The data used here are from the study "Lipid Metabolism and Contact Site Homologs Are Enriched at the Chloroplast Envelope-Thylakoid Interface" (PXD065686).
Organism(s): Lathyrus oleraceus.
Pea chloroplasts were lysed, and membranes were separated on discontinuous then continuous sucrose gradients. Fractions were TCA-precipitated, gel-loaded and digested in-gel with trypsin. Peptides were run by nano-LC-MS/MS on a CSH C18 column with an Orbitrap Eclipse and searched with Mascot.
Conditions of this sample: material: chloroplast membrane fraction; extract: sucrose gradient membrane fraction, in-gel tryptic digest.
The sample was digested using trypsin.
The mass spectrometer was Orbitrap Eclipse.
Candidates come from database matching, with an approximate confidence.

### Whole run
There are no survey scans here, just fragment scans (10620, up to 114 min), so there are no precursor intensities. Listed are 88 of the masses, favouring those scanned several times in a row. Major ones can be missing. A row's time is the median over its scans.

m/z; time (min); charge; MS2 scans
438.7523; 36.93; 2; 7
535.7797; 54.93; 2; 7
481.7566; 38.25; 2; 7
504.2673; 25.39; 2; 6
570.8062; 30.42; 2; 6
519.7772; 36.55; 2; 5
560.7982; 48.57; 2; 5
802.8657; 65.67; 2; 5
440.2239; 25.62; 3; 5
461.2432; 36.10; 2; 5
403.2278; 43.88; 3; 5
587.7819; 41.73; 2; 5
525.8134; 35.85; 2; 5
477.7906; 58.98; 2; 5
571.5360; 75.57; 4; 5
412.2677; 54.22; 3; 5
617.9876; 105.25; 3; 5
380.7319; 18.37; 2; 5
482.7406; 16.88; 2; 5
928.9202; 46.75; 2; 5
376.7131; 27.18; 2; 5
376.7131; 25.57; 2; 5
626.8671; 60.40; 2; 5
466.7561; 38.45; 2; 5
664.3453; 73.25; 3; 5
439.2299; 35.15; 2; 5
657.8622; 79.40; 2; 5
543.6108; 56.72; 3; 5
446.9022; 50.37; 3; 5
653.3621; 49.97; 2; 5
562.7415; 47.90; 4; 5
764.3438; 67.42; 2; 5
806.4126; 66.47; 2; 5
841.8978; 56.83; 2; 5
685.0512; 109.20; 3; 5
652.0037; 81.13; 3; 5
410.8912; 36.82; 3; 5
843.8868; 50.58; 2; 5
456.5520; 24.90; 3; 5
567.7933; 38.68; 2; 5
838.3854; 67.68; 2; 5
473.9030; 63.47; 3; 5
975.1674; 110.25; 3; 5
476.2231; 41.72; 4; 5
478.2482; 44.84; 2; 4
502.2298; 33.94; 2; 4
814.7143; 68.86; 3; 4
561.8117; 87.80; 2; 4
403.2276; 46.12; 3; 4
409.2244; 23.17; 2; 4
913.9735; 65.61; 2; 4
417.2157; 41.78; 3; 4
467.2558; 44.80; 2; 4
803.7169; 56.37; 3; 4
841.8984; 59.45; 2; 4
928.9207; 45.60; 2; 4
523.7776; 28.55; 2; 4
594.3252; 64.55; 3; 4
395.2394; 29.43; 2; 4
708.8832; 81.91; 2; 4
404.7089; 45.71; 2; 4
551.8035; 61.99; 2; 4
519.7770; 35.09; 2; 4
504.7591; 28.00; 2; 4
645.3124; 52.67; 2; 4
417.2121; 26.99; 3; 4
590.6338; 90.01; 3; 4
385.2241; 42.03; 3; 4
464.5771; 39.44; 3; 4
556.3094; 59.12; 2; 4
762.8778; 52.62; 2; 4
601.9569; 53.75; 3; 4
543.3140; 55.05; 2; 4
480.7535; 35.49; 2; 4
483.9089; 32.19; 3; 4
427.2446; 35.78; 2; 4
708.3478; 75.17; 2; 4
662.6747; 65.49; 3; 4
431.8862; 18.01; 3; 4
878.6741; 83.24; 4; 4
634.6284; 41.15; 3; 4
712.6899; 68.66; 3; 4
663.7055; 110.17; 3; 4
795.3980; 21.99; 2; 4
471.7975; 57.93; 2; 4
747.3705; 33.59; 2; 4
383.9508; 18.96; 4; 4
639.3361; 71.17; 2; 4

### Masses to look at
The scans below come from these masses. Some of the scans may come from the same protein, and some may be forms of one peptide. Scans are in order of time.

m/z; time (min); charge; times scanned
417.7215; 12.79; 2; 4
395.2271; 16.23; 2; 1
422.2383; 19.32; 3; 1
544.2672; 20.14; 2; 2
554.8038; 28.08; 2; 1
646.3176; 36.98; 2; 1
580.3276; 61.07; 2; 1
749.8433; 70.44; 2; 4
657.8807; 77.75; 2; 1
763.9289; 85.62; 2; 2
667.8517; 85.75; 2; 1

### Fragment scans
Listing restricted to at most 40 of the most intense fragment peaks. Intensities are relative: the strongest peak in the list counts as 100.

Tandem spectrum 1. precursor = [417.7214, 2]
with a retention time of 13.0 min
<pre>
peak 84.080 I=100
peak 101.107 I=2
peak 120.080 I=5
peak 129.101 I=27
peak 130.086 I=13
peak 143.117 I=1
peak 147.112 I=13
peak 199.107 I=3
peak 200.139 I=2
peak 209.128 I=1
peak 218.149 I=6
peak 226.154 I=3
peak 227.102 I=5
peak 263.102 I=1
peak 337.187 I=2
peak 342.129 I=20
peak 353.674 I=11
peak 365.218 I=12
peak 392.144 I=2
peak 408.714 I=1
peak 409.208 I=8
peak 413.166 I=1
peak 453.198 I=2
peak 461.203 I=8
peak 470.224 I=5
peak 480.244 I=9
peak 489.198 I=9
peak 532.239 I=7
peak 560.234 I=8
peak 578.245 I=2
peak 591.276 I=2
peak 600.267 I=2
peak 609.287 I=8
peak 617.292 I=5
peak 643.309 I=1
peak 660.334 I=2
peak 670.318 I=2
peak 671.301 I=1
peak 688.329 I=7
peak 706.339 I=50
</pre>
First choice: KPEDFAK - 99%
Source protein: Chlorophyll a-b binding protein, chloroplastic (KIW84_013191, A0A9D5GXR9)
Ion assignments:
<pre>
peak 84.080 I=100 imm(K-NH3)
peak 101.107 I=2 a1
peak 120.080 I=5 imm(F)
peak 129.101 I=27 y1-H2O
peak 130.086 I=13 y1-NH3
peak 143.117 I=1 ?
peak 147.112 I=13 y1
peak 199.107 I=3 ?
peak 200.139 I=2 y2-H2O
peak 209.128 I=1 b2-NH3
peak 218.149 I=6 y2
peak 226.154 I=3 b2
peak 227.102 I=5 b4-NH3^2
peak 263.102 I=1 int(DF)
peak 337.187 I=2 b3-H2O
peak 342.129 I=20 int(PED)
peak 353.674 I=11 y6^2
peak 365.218 I=12 y3
peak 392.144 I=2 int(EDF)
peak 408.714 I=1 precursor-H2O^2
peak 409.208 I=8 precursor-NH3^2
peak 413.166 I=1 ?
peak 453.198 I=2 b4-NH3
peak 461.203 I=8 ?
peak 470.224 I=5 b4
peak 480.244 I=9 y4
peak 489.198 I=9 int(PEDF)
peak 532.239 I=7 ?
peak 560.234 I=8 int(PEDFA)
peak 578.245 I=2 ?
peak 591.276 I=2 y5-H2O
peak 600.267 I=2 b5-NH3
peak 609.287 I=8 y5
peak 617.292 I=5 b5
peak 643.309 I=1 ?
peak 660.334 I=2 a6
peak 670.318 I=2 b6-H2O
peak 671.301 I=1 b6-NH3
peak 688.329 I=7 b6
peak 706.339 I=50 y6
</pre>

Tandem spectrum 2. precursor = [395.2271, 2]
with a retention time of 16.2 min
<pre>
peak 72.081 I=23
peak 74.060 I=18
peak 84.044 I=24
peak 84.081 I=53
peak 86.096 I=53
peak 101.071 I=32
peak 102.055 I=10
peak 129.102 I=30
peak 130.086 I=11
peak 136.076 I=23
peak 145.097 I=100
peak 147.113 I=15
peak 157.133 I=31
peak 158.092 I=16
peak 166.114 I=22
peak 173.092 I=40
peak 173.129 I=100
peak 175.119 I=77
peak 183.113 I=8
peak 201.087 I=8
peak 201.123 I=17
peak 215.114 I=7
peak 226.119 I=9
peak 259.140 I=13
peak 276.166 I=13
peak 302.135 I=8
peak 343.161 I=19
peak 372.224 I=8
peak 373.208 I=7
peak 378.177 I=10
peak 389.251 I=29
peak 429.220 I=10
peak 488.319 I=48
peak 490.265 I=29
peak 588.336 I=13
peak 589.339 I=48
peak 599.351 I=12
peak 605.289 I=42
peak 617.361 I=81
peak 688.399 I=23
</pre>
First choice: TAEVLTR - 99%
Source protein: Uncharacterized protein (KIW84_060571, A0A9D5A420)
Ion assignments:
<pre>
peak 72.081 I=23 imm(V)
peak 74.060 I=18 a1
peak 84.044 I=24 imm(E-H2O)
peak 84.081 I=53 ?
peak 86.096 I=53 imm(L/I)
peak 101.071 I=32 ?
peak 102.055 I=10 imm(E)
peak 129.102 I=30 ?
peak 130.086 I=11 ?
peak 136.076 I=23 ?
peak 145.097 I=100 a2
peak 147.113 I=15 ?
peak 157.133 I=31 ?
peak 158.092 I=16 y1-NH3
peak 166.114 I=22 ?
peak 173.092 I=40 b2
peak 173.129 I=100 ?
peak 175.119 I=77 y1
peak 183.113 I=8 ?
peak 201.087 I=8 int(AE)
peak 201.123 I=17 ?
peak 215.114 I=7 ?
peak 226.119 I=9 ?
peak 259.140 I=13 y2-NH3
peak 276.166 I=13 y2
peak 302.135 I=8 b3
peak 343.161 I=19 ?
peak 372.224 I=8 y3-NH3
peak 373.208 I=7 ?
peak 378.177 I=10 ?
peak 389.251 I=29 y3
peak 429.220 I=10 ?
peak 488.319 I=48 y4
peak 490.265 I=29 ?
peak 588.336 I=13 ?
peak 589.339 I=48 ?
peak 599.351 I=12 y5-H2O
peak 605.289 I=42 ?
peak 617.361 I=81 y5
peak 688.399 I=23 y6
</pre>

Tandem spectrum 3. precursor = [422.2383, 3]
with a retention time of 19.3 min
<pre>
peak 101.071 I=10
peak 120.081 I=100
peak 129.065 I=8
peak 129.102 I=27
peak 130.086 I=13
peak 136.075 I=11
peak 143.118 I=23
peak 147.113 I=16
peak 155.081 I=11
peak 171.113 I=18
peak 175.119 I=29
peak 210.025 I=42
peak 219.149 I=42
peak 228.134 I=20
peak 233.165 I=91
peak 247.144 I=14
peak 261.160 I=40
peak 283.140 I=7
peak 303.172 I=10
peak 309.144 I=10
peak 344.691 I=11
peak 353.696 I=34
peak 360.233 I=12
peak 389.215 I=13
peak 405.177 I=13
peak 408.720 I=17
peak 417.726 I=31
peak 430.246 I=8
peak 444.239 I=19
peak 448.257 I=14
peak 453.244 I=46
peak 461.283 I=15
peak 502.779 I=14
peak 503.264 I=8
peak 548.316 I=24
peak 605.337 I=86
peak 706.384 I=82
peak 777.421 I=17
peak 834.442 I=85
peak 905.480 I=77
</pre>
First choice: IFVAGATGSTGKR - 99%
Source protein: NAD(P)-binding domain-containing protein (KIW84_041239, A0A9D4X7J3)
Ion assignments:
<pre>
peak 101.071 I=10 int(AG-CO)
peak 120.081 I=100 imm(F)
peak 129.065 I=8 int(AG)
peak 129.102 I=27 ?
peak 130.086 I=13 ?
peak 136.075 I=11 ?
peak 143.118 I=23 int(VA-CO)
peak 147.113 I=16 ?
peak 155.081 I=11 ?
peak 171.113 I=18 int(VA)
peak 175.119 I=29 y1
peak 210.025 I=42 ?
peak 219.149 I=42 int(FV-CO)
peak 228.134 I=20 int(VAG)
peak 233.165 I=91 a2
peak 247.144 I=14 int(FV)
peak 261.160 I=40 b2
peak 283.140 I=7 ?
peak 303.172 I=10 y6^2
peak 309.144 I=10 ?
peak 344.691 I=11 y7-H2O^2
peak 353.696 I=34 y7^2
peak 360.233 I=12 ?
peak 389.215 I=13 y8^2
peak 405.177 I=13 ?
peak 408.720 I=17 y9-H2O^2
peak 417.726 I=31 y9^2
peak 430.246 I=8 ?
peak 444.239 I=19 y10-H2O^2
peak 448.257 I=14 ?
peak 453.244 I=46 y10^2
peak 461.283 I=15 y4
peak 502.779 I=14 y11^2
peak 503.264 I=8 ?
peak 548.316 I=24 y5
peak 605.337 I=86 y6
peak 706.384 I=82 y7
peak 777.421 I=17 y8
peak 834.442 I=85 y9
peak 905.480 I=77 b10
</pre>

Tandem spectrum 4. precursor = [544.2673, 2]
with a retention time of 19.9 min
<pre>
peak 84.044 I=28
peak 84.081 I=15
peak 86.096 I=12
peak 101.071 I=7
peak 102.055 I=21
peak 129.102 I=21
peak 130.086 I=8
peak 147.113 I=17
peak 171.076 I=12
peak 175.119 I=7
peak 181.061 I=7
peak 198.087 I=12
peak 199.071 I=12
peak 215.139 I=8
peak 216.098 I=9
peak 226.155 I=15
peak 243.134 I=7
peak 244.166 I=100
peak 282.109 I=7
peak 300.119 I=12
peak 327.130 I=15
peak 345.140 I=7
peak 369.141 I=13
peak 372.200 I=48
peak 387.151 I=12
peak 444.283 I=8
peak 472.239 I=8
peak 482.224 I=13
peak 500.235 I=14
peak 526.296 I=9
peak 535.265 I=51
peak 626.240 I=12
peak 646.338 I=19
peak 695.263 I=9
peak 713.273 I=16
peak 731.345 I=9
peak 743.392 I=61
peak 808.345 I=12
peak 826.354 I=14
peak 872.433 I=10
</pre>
First choice: QSEPSDSIPK - 99%
Source protein: Protein LOW PSII ACCUMULATION 2, chloroplastic (KIW84_074774, A0A9D4ZYK2)
Ion assignments:
<pre>
peak 84.044 I=28 imm(E-H2O)
peak 84.081 I=15 imm(K-NH3)
peak 86.096 I=12 imm(L/I)
peak 101.071 I=7 a1
peak 102.055 I=21 imm(E)
peak 129.102 I=21 y1-H2O
peak 130.086 I=8 y1-NH3
peak 147.113 I=17 y1
peak 171.076 I=12 ?
peak 175.119 I=7 ?
peak 181.061 I=7 ?
peak 198.087 I=12 b2-H2O
peak 199.071 I=12 b2-NH3
peak 215.139 I=8 ?
peak 216.098 I=9 b2
peak 226.155 I=15 y2-H2O
peak 243.134 I=7 ?
peak 244.166 I=100 y2
peak 282.109 I=7 int(PSD-H2O)
peak 300.119 I=12 int(PSD)
peak 327.130 I=15 b3-H2O
peak 345.140 I=7 b3
peak 369.141 I=13 ?
peak 372.200 I=48 y7^2
peak 387.151 I=12 int(PSDS)
peak 444.283 I=8 y4
peak 472.239 I=8 ?
peak 482.224 I=13 ?
peak 500.235 I=14 int(PSDSI)
peak 526.296 I=9 ?
peak 535.265 I=51 precursor-H2O^2
peak 626.240 I=12 b6-H2O
peak 646.338 I=19 y6
peak 695.263 I=9 ?
peak 713.273 I=16 b7-H2O
peak 731.345 I=9 ?
peak 743.392 I=61 y7
peak 808.345 I=12 ?
peak 826.354 I=14 b8-H2O
peak 872.433 I=10 y8
</pre>

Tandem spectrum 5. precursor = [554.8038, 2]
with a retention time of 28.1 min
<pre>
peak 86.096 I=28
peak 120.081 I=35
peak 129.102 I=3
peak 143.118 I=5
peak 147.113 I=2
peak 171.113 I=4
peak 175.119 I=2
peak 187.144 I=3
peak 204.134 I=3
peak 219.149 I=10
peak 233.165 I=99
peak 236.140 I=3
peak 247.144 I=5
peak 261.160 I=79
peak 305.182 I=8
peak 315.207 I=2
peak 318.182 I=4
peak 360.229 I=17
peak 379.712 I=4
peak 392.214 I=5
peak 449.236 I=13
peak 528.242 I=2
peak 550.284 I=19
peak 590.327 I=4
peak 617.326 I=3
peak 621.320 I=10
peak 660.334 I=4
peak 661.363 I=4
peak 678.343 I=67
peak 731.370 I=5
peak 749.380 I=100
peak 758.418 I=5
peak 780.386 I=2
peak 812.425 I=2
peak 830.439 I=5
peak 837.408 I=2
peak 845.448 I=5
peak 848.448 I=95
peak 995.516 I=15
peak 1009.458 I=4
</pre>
Relative to scan 3, this peptide measures about 156.10 Da lighter. The peaks in common include that scan's b2. Moved by the same mass: that scan's y4 to 305.182 (y3 here), y5 to 392.214 (y4 here), y6 to 449.236 (y5 here), y7 to 550.284 (y6 here), y8 to 621.320 (y7 here).
First choice: IFVAGATGSTGK - 99%
Source protein: NAD(P)-binding domain-containing protein (KIW84_041239, A0A9D4X7J3)
Ion assignments:
<pre>
peak 86.096 I=28 imm(L/I)
peak 120.081 I=35 imm(F)
peak 129.102 I=3 y1-H2O
peak 143.118 I=5 int(VA-CO)
peak 147.113 I=2 y1
peak 171.113 I=4 int(VA)
peak 175.119 I=2 ?
peak 187.144 I=3 ?
peak 204.134 I=3 y2
peak 219.149 I=10 int(FV-CO)
peak 233.165 I=99 a2
peak 236.140 I=3 ?
peak 247.144 I=5 int(FV)
peak 261.160 I=79 b2
peak 305.182 I=8 y3
peak 315.207 I=2 ?
peak 318.182 I=4 int(FVA)
peak 360.229 I=17 b3
peak 379.712 I=4 ?
peak 392.214 I=5 y4
peak 449.236 I=13 y5
peak 528.242 I=2 ?
peak 550.284 I=19 y6
peak 590.327 I=4 ?
peak 617.326 I=3 ?
peak 621.320 I=10 y7
peak 660.334 I=4 y8-H2O
peak 661.363 I=4 ?
peak 678.343 I=67 y8
peak 731.370 I=5 y9-H2O
peak 749.380 I=100 y9
peak 758.418 I=5 ?
peak 780.386 I=2 ?
peak 812.425 I=2 ?
peak 830.439 I=5 y10-H2O
peak 837.408 I=2 ?
peak 845.448 I=5 ?
peak 848.448 I=95 y10
peak 995.516 I=15 y11
peak 1009.458 I=4 ?
</pre>

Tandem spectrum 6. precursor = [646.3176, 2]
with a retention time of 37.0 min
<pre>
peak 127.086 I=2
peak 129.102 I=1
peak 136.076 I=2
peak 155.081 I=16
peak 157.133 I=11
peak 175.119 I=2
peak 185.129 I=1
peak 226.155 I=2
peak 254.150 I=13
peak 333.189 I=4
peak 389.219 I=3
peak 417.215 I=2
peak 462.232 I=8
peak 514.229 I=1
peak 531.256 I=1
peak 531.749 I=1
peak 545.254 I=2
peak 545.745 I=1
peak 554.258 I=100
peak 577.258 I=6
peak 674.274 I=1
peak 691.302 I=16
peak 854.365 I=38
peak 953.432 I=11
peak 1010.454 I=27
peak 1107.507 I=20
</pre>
First choice: AIPGVYNDESAR - 99%
Source protein: Uncharacterized protein (KIW84_060571, A0A9D5A420)
Ion assignments:
<pre>
peak 127.086 I=2 int(PG-CO)
peak 129.102 I=1 ?
peak 136.076 I=2 imm(Y)
peak 155.081 I=16 int(PG)
peak 157.133 I=11 a2
peak 175.119 I=2 y1
peak 185.129 I=1 b2
peak 226.155 I=2 ?
peak 254.150 I=13 int(PGV)
peak 333.189 I=4 y3
peak 389.219 I=3 ?
peak 417.215 I=2 int(PGVY)
peak 462.232 I=8 y4
peak 514.229 I=1 ?
peak 531.256 I=1 int(PGVYN)
peak 531.749 I=1 ?
peak 545.254 I=2 y10-H2O^2
peak 545.745 I=1 y10-NH3^2
peak 554.258 I=100 y10^2
peak 577.258 I=6 y5
peak 674.274 I=1 y6-NH3
peak 691.302 I=16 y6
peak 854.365 I=38 y7
peak 953.432 I=11 y8
peak 1010.454 I=27 y9
peak 1107.507 I=20 y10
</pre>

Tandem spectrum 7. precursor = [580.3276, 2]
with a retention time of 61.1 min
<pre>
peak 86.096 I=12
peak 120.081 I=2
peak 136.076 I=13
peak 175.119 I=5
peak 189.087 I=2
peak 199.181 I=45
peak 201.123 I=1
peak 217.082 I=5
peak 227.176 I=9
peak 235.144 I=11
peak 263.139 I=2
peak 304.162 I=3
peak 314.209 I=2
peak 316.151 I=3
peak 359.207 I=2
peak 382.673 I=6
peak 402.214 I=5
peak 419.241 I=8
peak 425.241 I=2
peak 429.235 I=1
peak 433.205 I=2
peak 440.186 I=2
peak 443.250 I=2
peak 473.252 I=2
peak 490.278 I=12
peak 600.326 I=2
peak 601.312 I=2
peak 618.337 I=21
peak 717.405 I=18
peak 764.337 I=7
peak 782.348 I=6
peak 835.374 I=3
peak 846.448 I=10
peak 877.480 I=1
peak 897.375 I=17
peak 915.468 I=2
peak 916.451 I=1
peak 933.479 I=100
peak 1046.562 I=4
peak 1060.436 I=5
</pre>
First choice: LISEVQAPFR - 99%
Source protein: Protein LOW PSII ACCUMULATION 1 (KIW84_030999, A0A9D5B016)
Ion assignments:
<pre>
peak 86.096 I=12 imm(L/I)
peak 120.081 I=2 imm(F)
peak 136.076 I=13 ?
peak 175.119 I=5 y1
peak 189.087 I=2 int(SE-CO)
peak 199.181 I=45 a2
peak 201.123 I=1 int(IS)
peak 217.082 I=5 int(SE)
peak 227.176 I=9 b2
peak 235.144 I=11 ?
peak 263.139 I=2 ?
peak 304.162 I=3 ?
peak 314.209 I=2 b3
peak 316.151 I=3 int(SEV)
peak 359.207 I=2 y6^2
peak 382.673 I=6 ?
peak 402.214 I=5 y3-NH3
peak 419.241 I=8 y3
peak 425.241 I=2 b4-H2O
peak 429.235 I=1 int(ISEV)
peak 433.205 I=2 ?
peak 440.186 I=2 ?
peak 443.250 I=2 b4
peak 473.252 I=2 y4-NH3
peak 490.278 I=12 y4
peak 600.326 I=2 ?
peak 601.312 I=2 y5-NH3
peak 618.337 I=21 y5
peak 717.405 I=18 y6
peak 764.337 I=7 ?
peak 782.348 I=6 ?
peak 835.374 I=3 ?
peak 846.448 I=10 y7
peak 877.480 I=1 ?
peak 897.375 I=17 ?
peak 915.468 I=2 y8-H2O
peak 916.451 I=1 y8-NH3
peak 933.479 I=100 y8
peak 1046.562 I=4 y9
peak 1060.436 I=5 ?
</pre>

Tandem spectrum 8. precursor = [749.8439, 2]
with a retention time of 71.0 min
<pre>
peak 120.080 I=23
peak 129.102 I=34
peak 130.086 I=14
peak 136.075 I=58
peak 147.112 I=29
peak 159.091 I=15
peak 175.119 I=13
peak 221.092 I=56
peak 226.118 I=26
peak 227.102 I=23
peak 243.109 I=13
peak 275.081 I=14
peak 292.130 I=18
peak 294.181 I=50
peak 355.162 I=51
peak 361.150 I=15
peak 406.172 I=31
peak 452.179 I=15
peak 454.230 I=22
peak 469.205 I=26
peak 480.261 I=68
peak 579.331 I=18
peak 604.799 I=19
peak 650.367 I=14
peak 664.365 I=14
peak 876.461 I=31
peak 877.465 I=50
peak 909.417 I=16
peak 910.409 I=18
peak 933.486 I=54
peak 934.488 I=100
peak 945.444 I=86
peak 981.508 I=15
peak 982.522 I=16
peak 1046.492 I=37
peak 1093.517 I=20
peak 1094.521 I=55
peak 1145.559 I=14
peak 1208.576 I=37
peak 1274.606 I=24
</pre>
First choice: YGANC(cam)GPEAVWFK - 99%
Source protein: Chlorophyll a-b binding protein, chloroplastic (KIW84_013191, A0A9D5GXR9)
Ion assignments:
<pre>
peak 120.080 I=23 imm(F)
peak 129.102 I=34 y1-H2O
peak 130.086 I=14 y1-NH3
peak 136.075 I=58 imm(Y)
peak 147.112 I=29 y1
peak 159.091 I=15 imm(W)
peak 175.119 I=13 ?
peak 221.092 I=56 b2
peak 226.118 I=26 ?
peak 227.102 I=23 ?
peak 243.109 I=13 int(GAN)
peak 275.081 I=14 ?
peak 292.130 I=18 b3
peak 294.181 I=50 y2
peak 355.162 I=51 int(GPEA)
peak 361.150 I=15 ?
peak 406.172 I=31 b4
peak 452.179 I=15 ?
peak 454.230 I=22 ?
peak 469.205 I=26 ?
peak 480.261 I=68 y3
peak 579.331 I=18 y4
peak 604.799 I=19 ?
peak 650.367 I=14 y5
peak 664.365 I=14 ?
peak 876.461 I=31 y7
peak 877.465 I=50 ?
peak 909.417 I=16 ?
peak 910.409 I=18 ?
peak 933.486 I=54 y8
peak 934.488 I=100 ?
peak 945.444 I=86 ?
peak 981.508 I=15 ?
peak 982.522 I=16 ?
peak 1046.492 I=37 ?
peak 1093.517 I=20 y9
peak 1094.521 I=55 ?
peak 1145.559 I=14 ?
peak 1208.576 I=37 ?
peak 1274.606 I=24 ?
</pre>

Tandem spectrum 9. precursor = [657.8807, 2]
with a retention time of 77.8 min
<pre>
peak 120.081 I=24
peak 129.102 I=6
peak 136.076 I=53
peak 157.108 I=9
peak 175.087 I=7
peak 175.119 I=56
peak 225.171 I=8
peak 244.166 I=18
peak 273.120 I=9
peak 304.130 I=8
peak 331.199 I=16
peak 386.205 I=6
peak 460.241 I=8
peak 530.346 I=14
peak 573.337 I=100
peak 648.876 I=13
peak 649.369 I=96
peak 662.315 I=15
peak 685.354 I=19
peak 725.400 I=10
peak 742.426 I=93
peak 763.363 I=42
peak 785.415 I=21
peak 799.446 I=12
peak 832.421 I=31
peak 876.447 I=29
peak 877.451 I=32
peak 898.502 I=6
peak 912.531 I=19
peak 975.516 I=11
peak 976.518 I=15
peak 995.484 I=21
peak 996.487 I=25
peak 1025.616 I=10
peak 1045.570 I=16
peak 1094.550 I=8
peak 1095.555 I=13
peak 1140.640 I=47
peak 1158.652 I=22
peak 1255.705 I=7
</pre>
First choice: RIFLPDGLLDR - 99%
Source protein: Chlorophyll a-b binding protein, chloroplastic (KIW84_013191, A0A9D5GXR9)
Ion assignments:
<pre>
peak 120.081 I=24 imm(F)
peak 129.102 I=6 ?
peak 136.076 I=53 ?
peak 157.108 I=9 y1-H2O
peak 175.087 I=7 ?
peak 175.119 I=56 y1
peak 225.171 I=8 ?
peak 244.166 I=18 ?
peak 273.120 I=9 y2-NH3
peak 304.130 I=8 ?
peak 331.199 I=16 ?
peak 386.205 I=6 y3-NH3
peak 460.241 I=8 ?
peak 530.346 I=14 b4
peak 573.337 I=100 y5
peak 648.876 I=13 precursor-H2O^2
peak 649.369 I=96 precursor-NH3^2
peak 662.315 I=15 ?
peak 685.354 I=19 ?
peak 725.400 I=10 b6-NH3
peak 742.426 I=93 b6
peak 763.363 I=42 ?
peak 785.415 I=21 y7
peak 799.446 I=12 b7
peak 832.421 I=31 ?
peak 876.447 I=29 ?
peak 877.451 I=32 ?
peak 898.502 I=6 y8
peak 912.531 I=19 b8
peak 975.516 I=11 ?
peak 976.518 I=15 ?
peak 995.484 I=21 ?
peak 996.487 I=25 ?
peak 1025.616 I=10 b9
peak 1045.570 I=16 y9
peak 1094.550 I=8 ?
peak 1095.555 I=13 ?
peak 1140.640 I=47 b10
peak 1158.652 I=22 y10
peak 1255.705 I=7 ?
</pre>

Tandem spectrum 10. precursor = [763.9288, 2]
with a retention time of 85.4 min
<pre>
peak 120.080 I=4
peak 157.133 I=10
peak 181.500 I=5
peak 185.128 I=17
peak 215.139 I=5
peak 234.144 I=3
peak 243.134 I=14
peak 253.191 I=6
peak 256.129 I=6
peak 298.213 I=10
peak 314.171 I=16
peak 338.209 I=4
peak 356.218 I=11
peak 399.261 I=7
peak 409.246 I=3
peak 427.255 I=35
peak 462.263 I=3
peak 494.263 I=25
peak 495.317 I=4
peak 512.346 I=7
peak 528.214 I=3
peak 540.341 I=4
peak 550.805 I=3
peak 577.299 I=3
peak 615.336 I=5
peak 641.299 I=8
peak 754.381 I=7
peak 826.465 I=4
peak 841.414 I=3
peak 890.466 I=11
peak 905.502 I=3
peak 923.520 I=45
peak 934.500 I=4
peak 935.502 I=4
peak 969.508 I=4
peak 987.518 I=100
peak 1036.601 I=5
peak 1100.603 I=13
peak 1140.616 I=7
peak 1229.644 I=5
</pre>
First choice: IALELPPM(ox)DAILSK - 90%
Source protein: Protein LOW PSII ACCUMULATION 1 (KIW84_030999, A0A9D5B016)
Ion assignments:
<pre>
peak 120.080 I=4 ?
peak 157.133 I=10 a2
peak 181.500 I=5 ?
peak 185.128 I=17 b2
peak 215.139 I=5 int(LE-CO)
peak 234.144 I=3 y2
peak 243.134 I=14 int(LE)
peak 253.191 I=6 ?
peak 256.129 I=6 ?
peak 298.213 I=10 b3
peak 314.171 I=16 int(ALE)
peak 338.209 I=4 int(LEL-H2O)
peak 356.218 I=11 int(LEL)
peak 399.261 I=7 a4
peak 409.246 I=3 b4-H2O
peak 427.255 I=35 b4
peak 462.263 I=3 y9-CH4SO^2
peak 494.263 I=25 y9^2
peak 495.317 I=4 ?
peak 512.346 I=7 a5
peak 528.214 I=3 int(PPM(ox)DA)
peak 540.341 I=4 b5
peak 550.805 I=3 y10^2
peak 577.299 I=3 ?
peak 615.336 I=5 ?
peak 641.299 I=8 int(PPM(ox)DAI)
peak 754.381 I=7 ?
peak 826.465 I=4 y8-CH4SO
peak 841.414 I=3 ?
peak 890.466 I=11 y8
peak 905.502 I=3 ?
peak 923.520 I=45 y9-CH4SO
peak 934.500 I=4 ?
peak 935.502 I=4 ?
peak 969.508 I=4 y9-H2O
peak 987.518 I=100 y9
peak 1036.601 I=5 y10-CH4SO
peak 1100.603 I=13 y10
peak 1140.616 I=7 ?
peak 1229.644 I=5 y11
</pre>

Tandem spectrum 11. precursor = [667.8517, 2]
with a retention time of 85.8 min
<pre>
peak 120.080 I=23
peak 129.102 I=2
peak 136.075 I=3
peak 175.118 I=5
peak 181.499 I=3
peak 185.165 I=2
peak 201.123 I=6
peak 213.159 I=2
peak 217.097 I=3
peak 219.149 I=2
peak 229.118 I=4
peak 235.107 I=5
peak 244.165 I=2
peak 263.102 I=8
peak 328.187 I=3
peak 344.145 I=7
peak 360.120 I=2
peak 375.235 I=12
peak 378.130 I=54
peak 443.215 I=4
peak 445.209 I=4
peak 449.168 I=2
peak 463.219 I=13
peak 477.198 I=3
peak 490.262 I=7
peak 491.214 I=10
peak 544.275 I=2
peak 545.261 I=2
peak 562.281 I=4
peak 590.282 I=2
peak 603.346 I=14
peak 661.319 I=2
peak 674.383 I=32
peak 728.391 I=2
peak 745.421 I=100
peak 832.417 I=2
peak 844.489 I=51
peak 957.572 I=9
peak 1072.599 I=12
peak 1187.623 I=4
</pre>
First choice: FDDLVAAIDTVR - 99%
Source protein: Thioredoxin F-type, chloroplastic (P29450)
Ion assignments:
<pre>
peak 120.080 I=23 imm(F)
peak 129.102 I=2 ?
peak 136.075 I=3 ?
peak 175.118 I=5 y1
peak 181.499 I=3 ?
peak 185.165 I=2 int(LV-CO)
peak 201.123 I=6 int(TV)
peak 213.159 I=2 int(LV)
peak 217.097 I=3 ?
peak 219.149 I=2 ?
peak 229.118 I=4 int(DL)
peak 235.107 I=5 a2
peak 244.165 I=2 ?
peak 263.102 I=8 b2
peak 328.187 I=3 int(DLV)
peak 344.145 I=7 int(DDL)
peak 360.120 I=2 b3-H2O
peak 375.235 I=12 y3
peak 378.130 I=54 b3
peak 443.215 I=4 int(DDLV)
peak 445.209 I=4 ?
peak 449.168 I=2 ?
peak 463.219 I=13 a4
peak 477.198 I=3 ?
peak 490.262 I=7 y4
peak 491.214 I=10 b4
peak 544.275 I=2 ?
peak 545.261 I=2 ?
peak 562.281 I=4 ?
peak 590.282 I=2 b5
peak 603.346 I=14 y5
peak 661.319 I=2 b6
peak 674.383 I=32 y6
peak 728.391 I=2 y7-NH3
peak 745.421 I=100 y7
peak 832.417 I=2 ?
peak 844.489 I=51 y8
peak 957.572 I=9 y9
peak 1072.599 I=12 y10
peak 1187.623 I=4 y11
</pre>

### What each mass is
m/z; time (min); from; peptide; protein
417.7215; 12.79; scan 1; KPEDFAK; Chlorophyll a-b binding protein, chloroplastic (A0A9D5GXR9)
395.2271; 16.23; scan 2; TAEVLTR; Uncharacterized protein (A0A9D5A420)
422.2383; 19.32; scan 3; IFVAGATGSTGKR; NAD(P)-binding domain-containing protein (A0A9D4X7J3)
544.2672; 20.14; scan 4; QSEPSDSIPK; Protein LOW PSII ACCUMULATION 2, chloroplastic (A0A9D4ZYK2)
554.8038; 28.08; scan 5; IFVAGATGSTGK; NAD(P)-binding domain-containing protein (A0A9D4X7J3)
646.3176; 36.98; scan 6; AIPGVYNDESAR; Uncharacterized protein (A0A9D5A420)
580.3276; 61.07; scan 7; LISEVQAPFR; Protein LOW PSII ACCUMULATION 1 (A0A9D5B016)
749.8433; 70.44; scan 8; YGANC(cam)GPEAVWFK; Chlorophyll a-b binding protein, chloroplastic (A0A9D5GXR9)
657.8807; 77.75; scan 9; RIFLPDGLLDR; Chlorophyll a-b binding protein, chloroplastic (A0A9D5GXR9)
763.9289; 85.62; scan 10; IALELPPM(ox)DAILSK; Protein LOW PSII ACCUMULATION 1 (A0A9D5B016)
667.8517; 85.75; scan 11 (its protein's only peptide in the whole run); FDDLVAAIDTVR; Thioredoxin F-type, chloroplastic (P29450) (rests on one peptide)

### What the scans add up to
- Scans 1, 8 and 9: 3 peptides of Chlorophyll a-b binding protein, chloroplastic (KIW84_013191, A0A9D5GXR9). These scans cover residues 76-86, 111-117 and 145-157 of its 288 residues.
- Scans 2 and 6: 2 peptides of Uncharacterized protein (KIW84_060571, A0A9D5A420). These scans cover residues 173-179 and 230-241 of its 256 residues.
- Scans 3 and 5: 2 peptides of NAD(P)-binding domain-containing protein (KIW84_041239, A0A9D4X7J3). These scans cover residues 59-71 of its 291 residues.
- Scans 7 and 10: 2 peptides of Protein LOW PSII ACCUMULATION 1 (KIW84_030999, A0A9D5B016). These scans cover residues 182-191 and 431-444 of its 447 residues.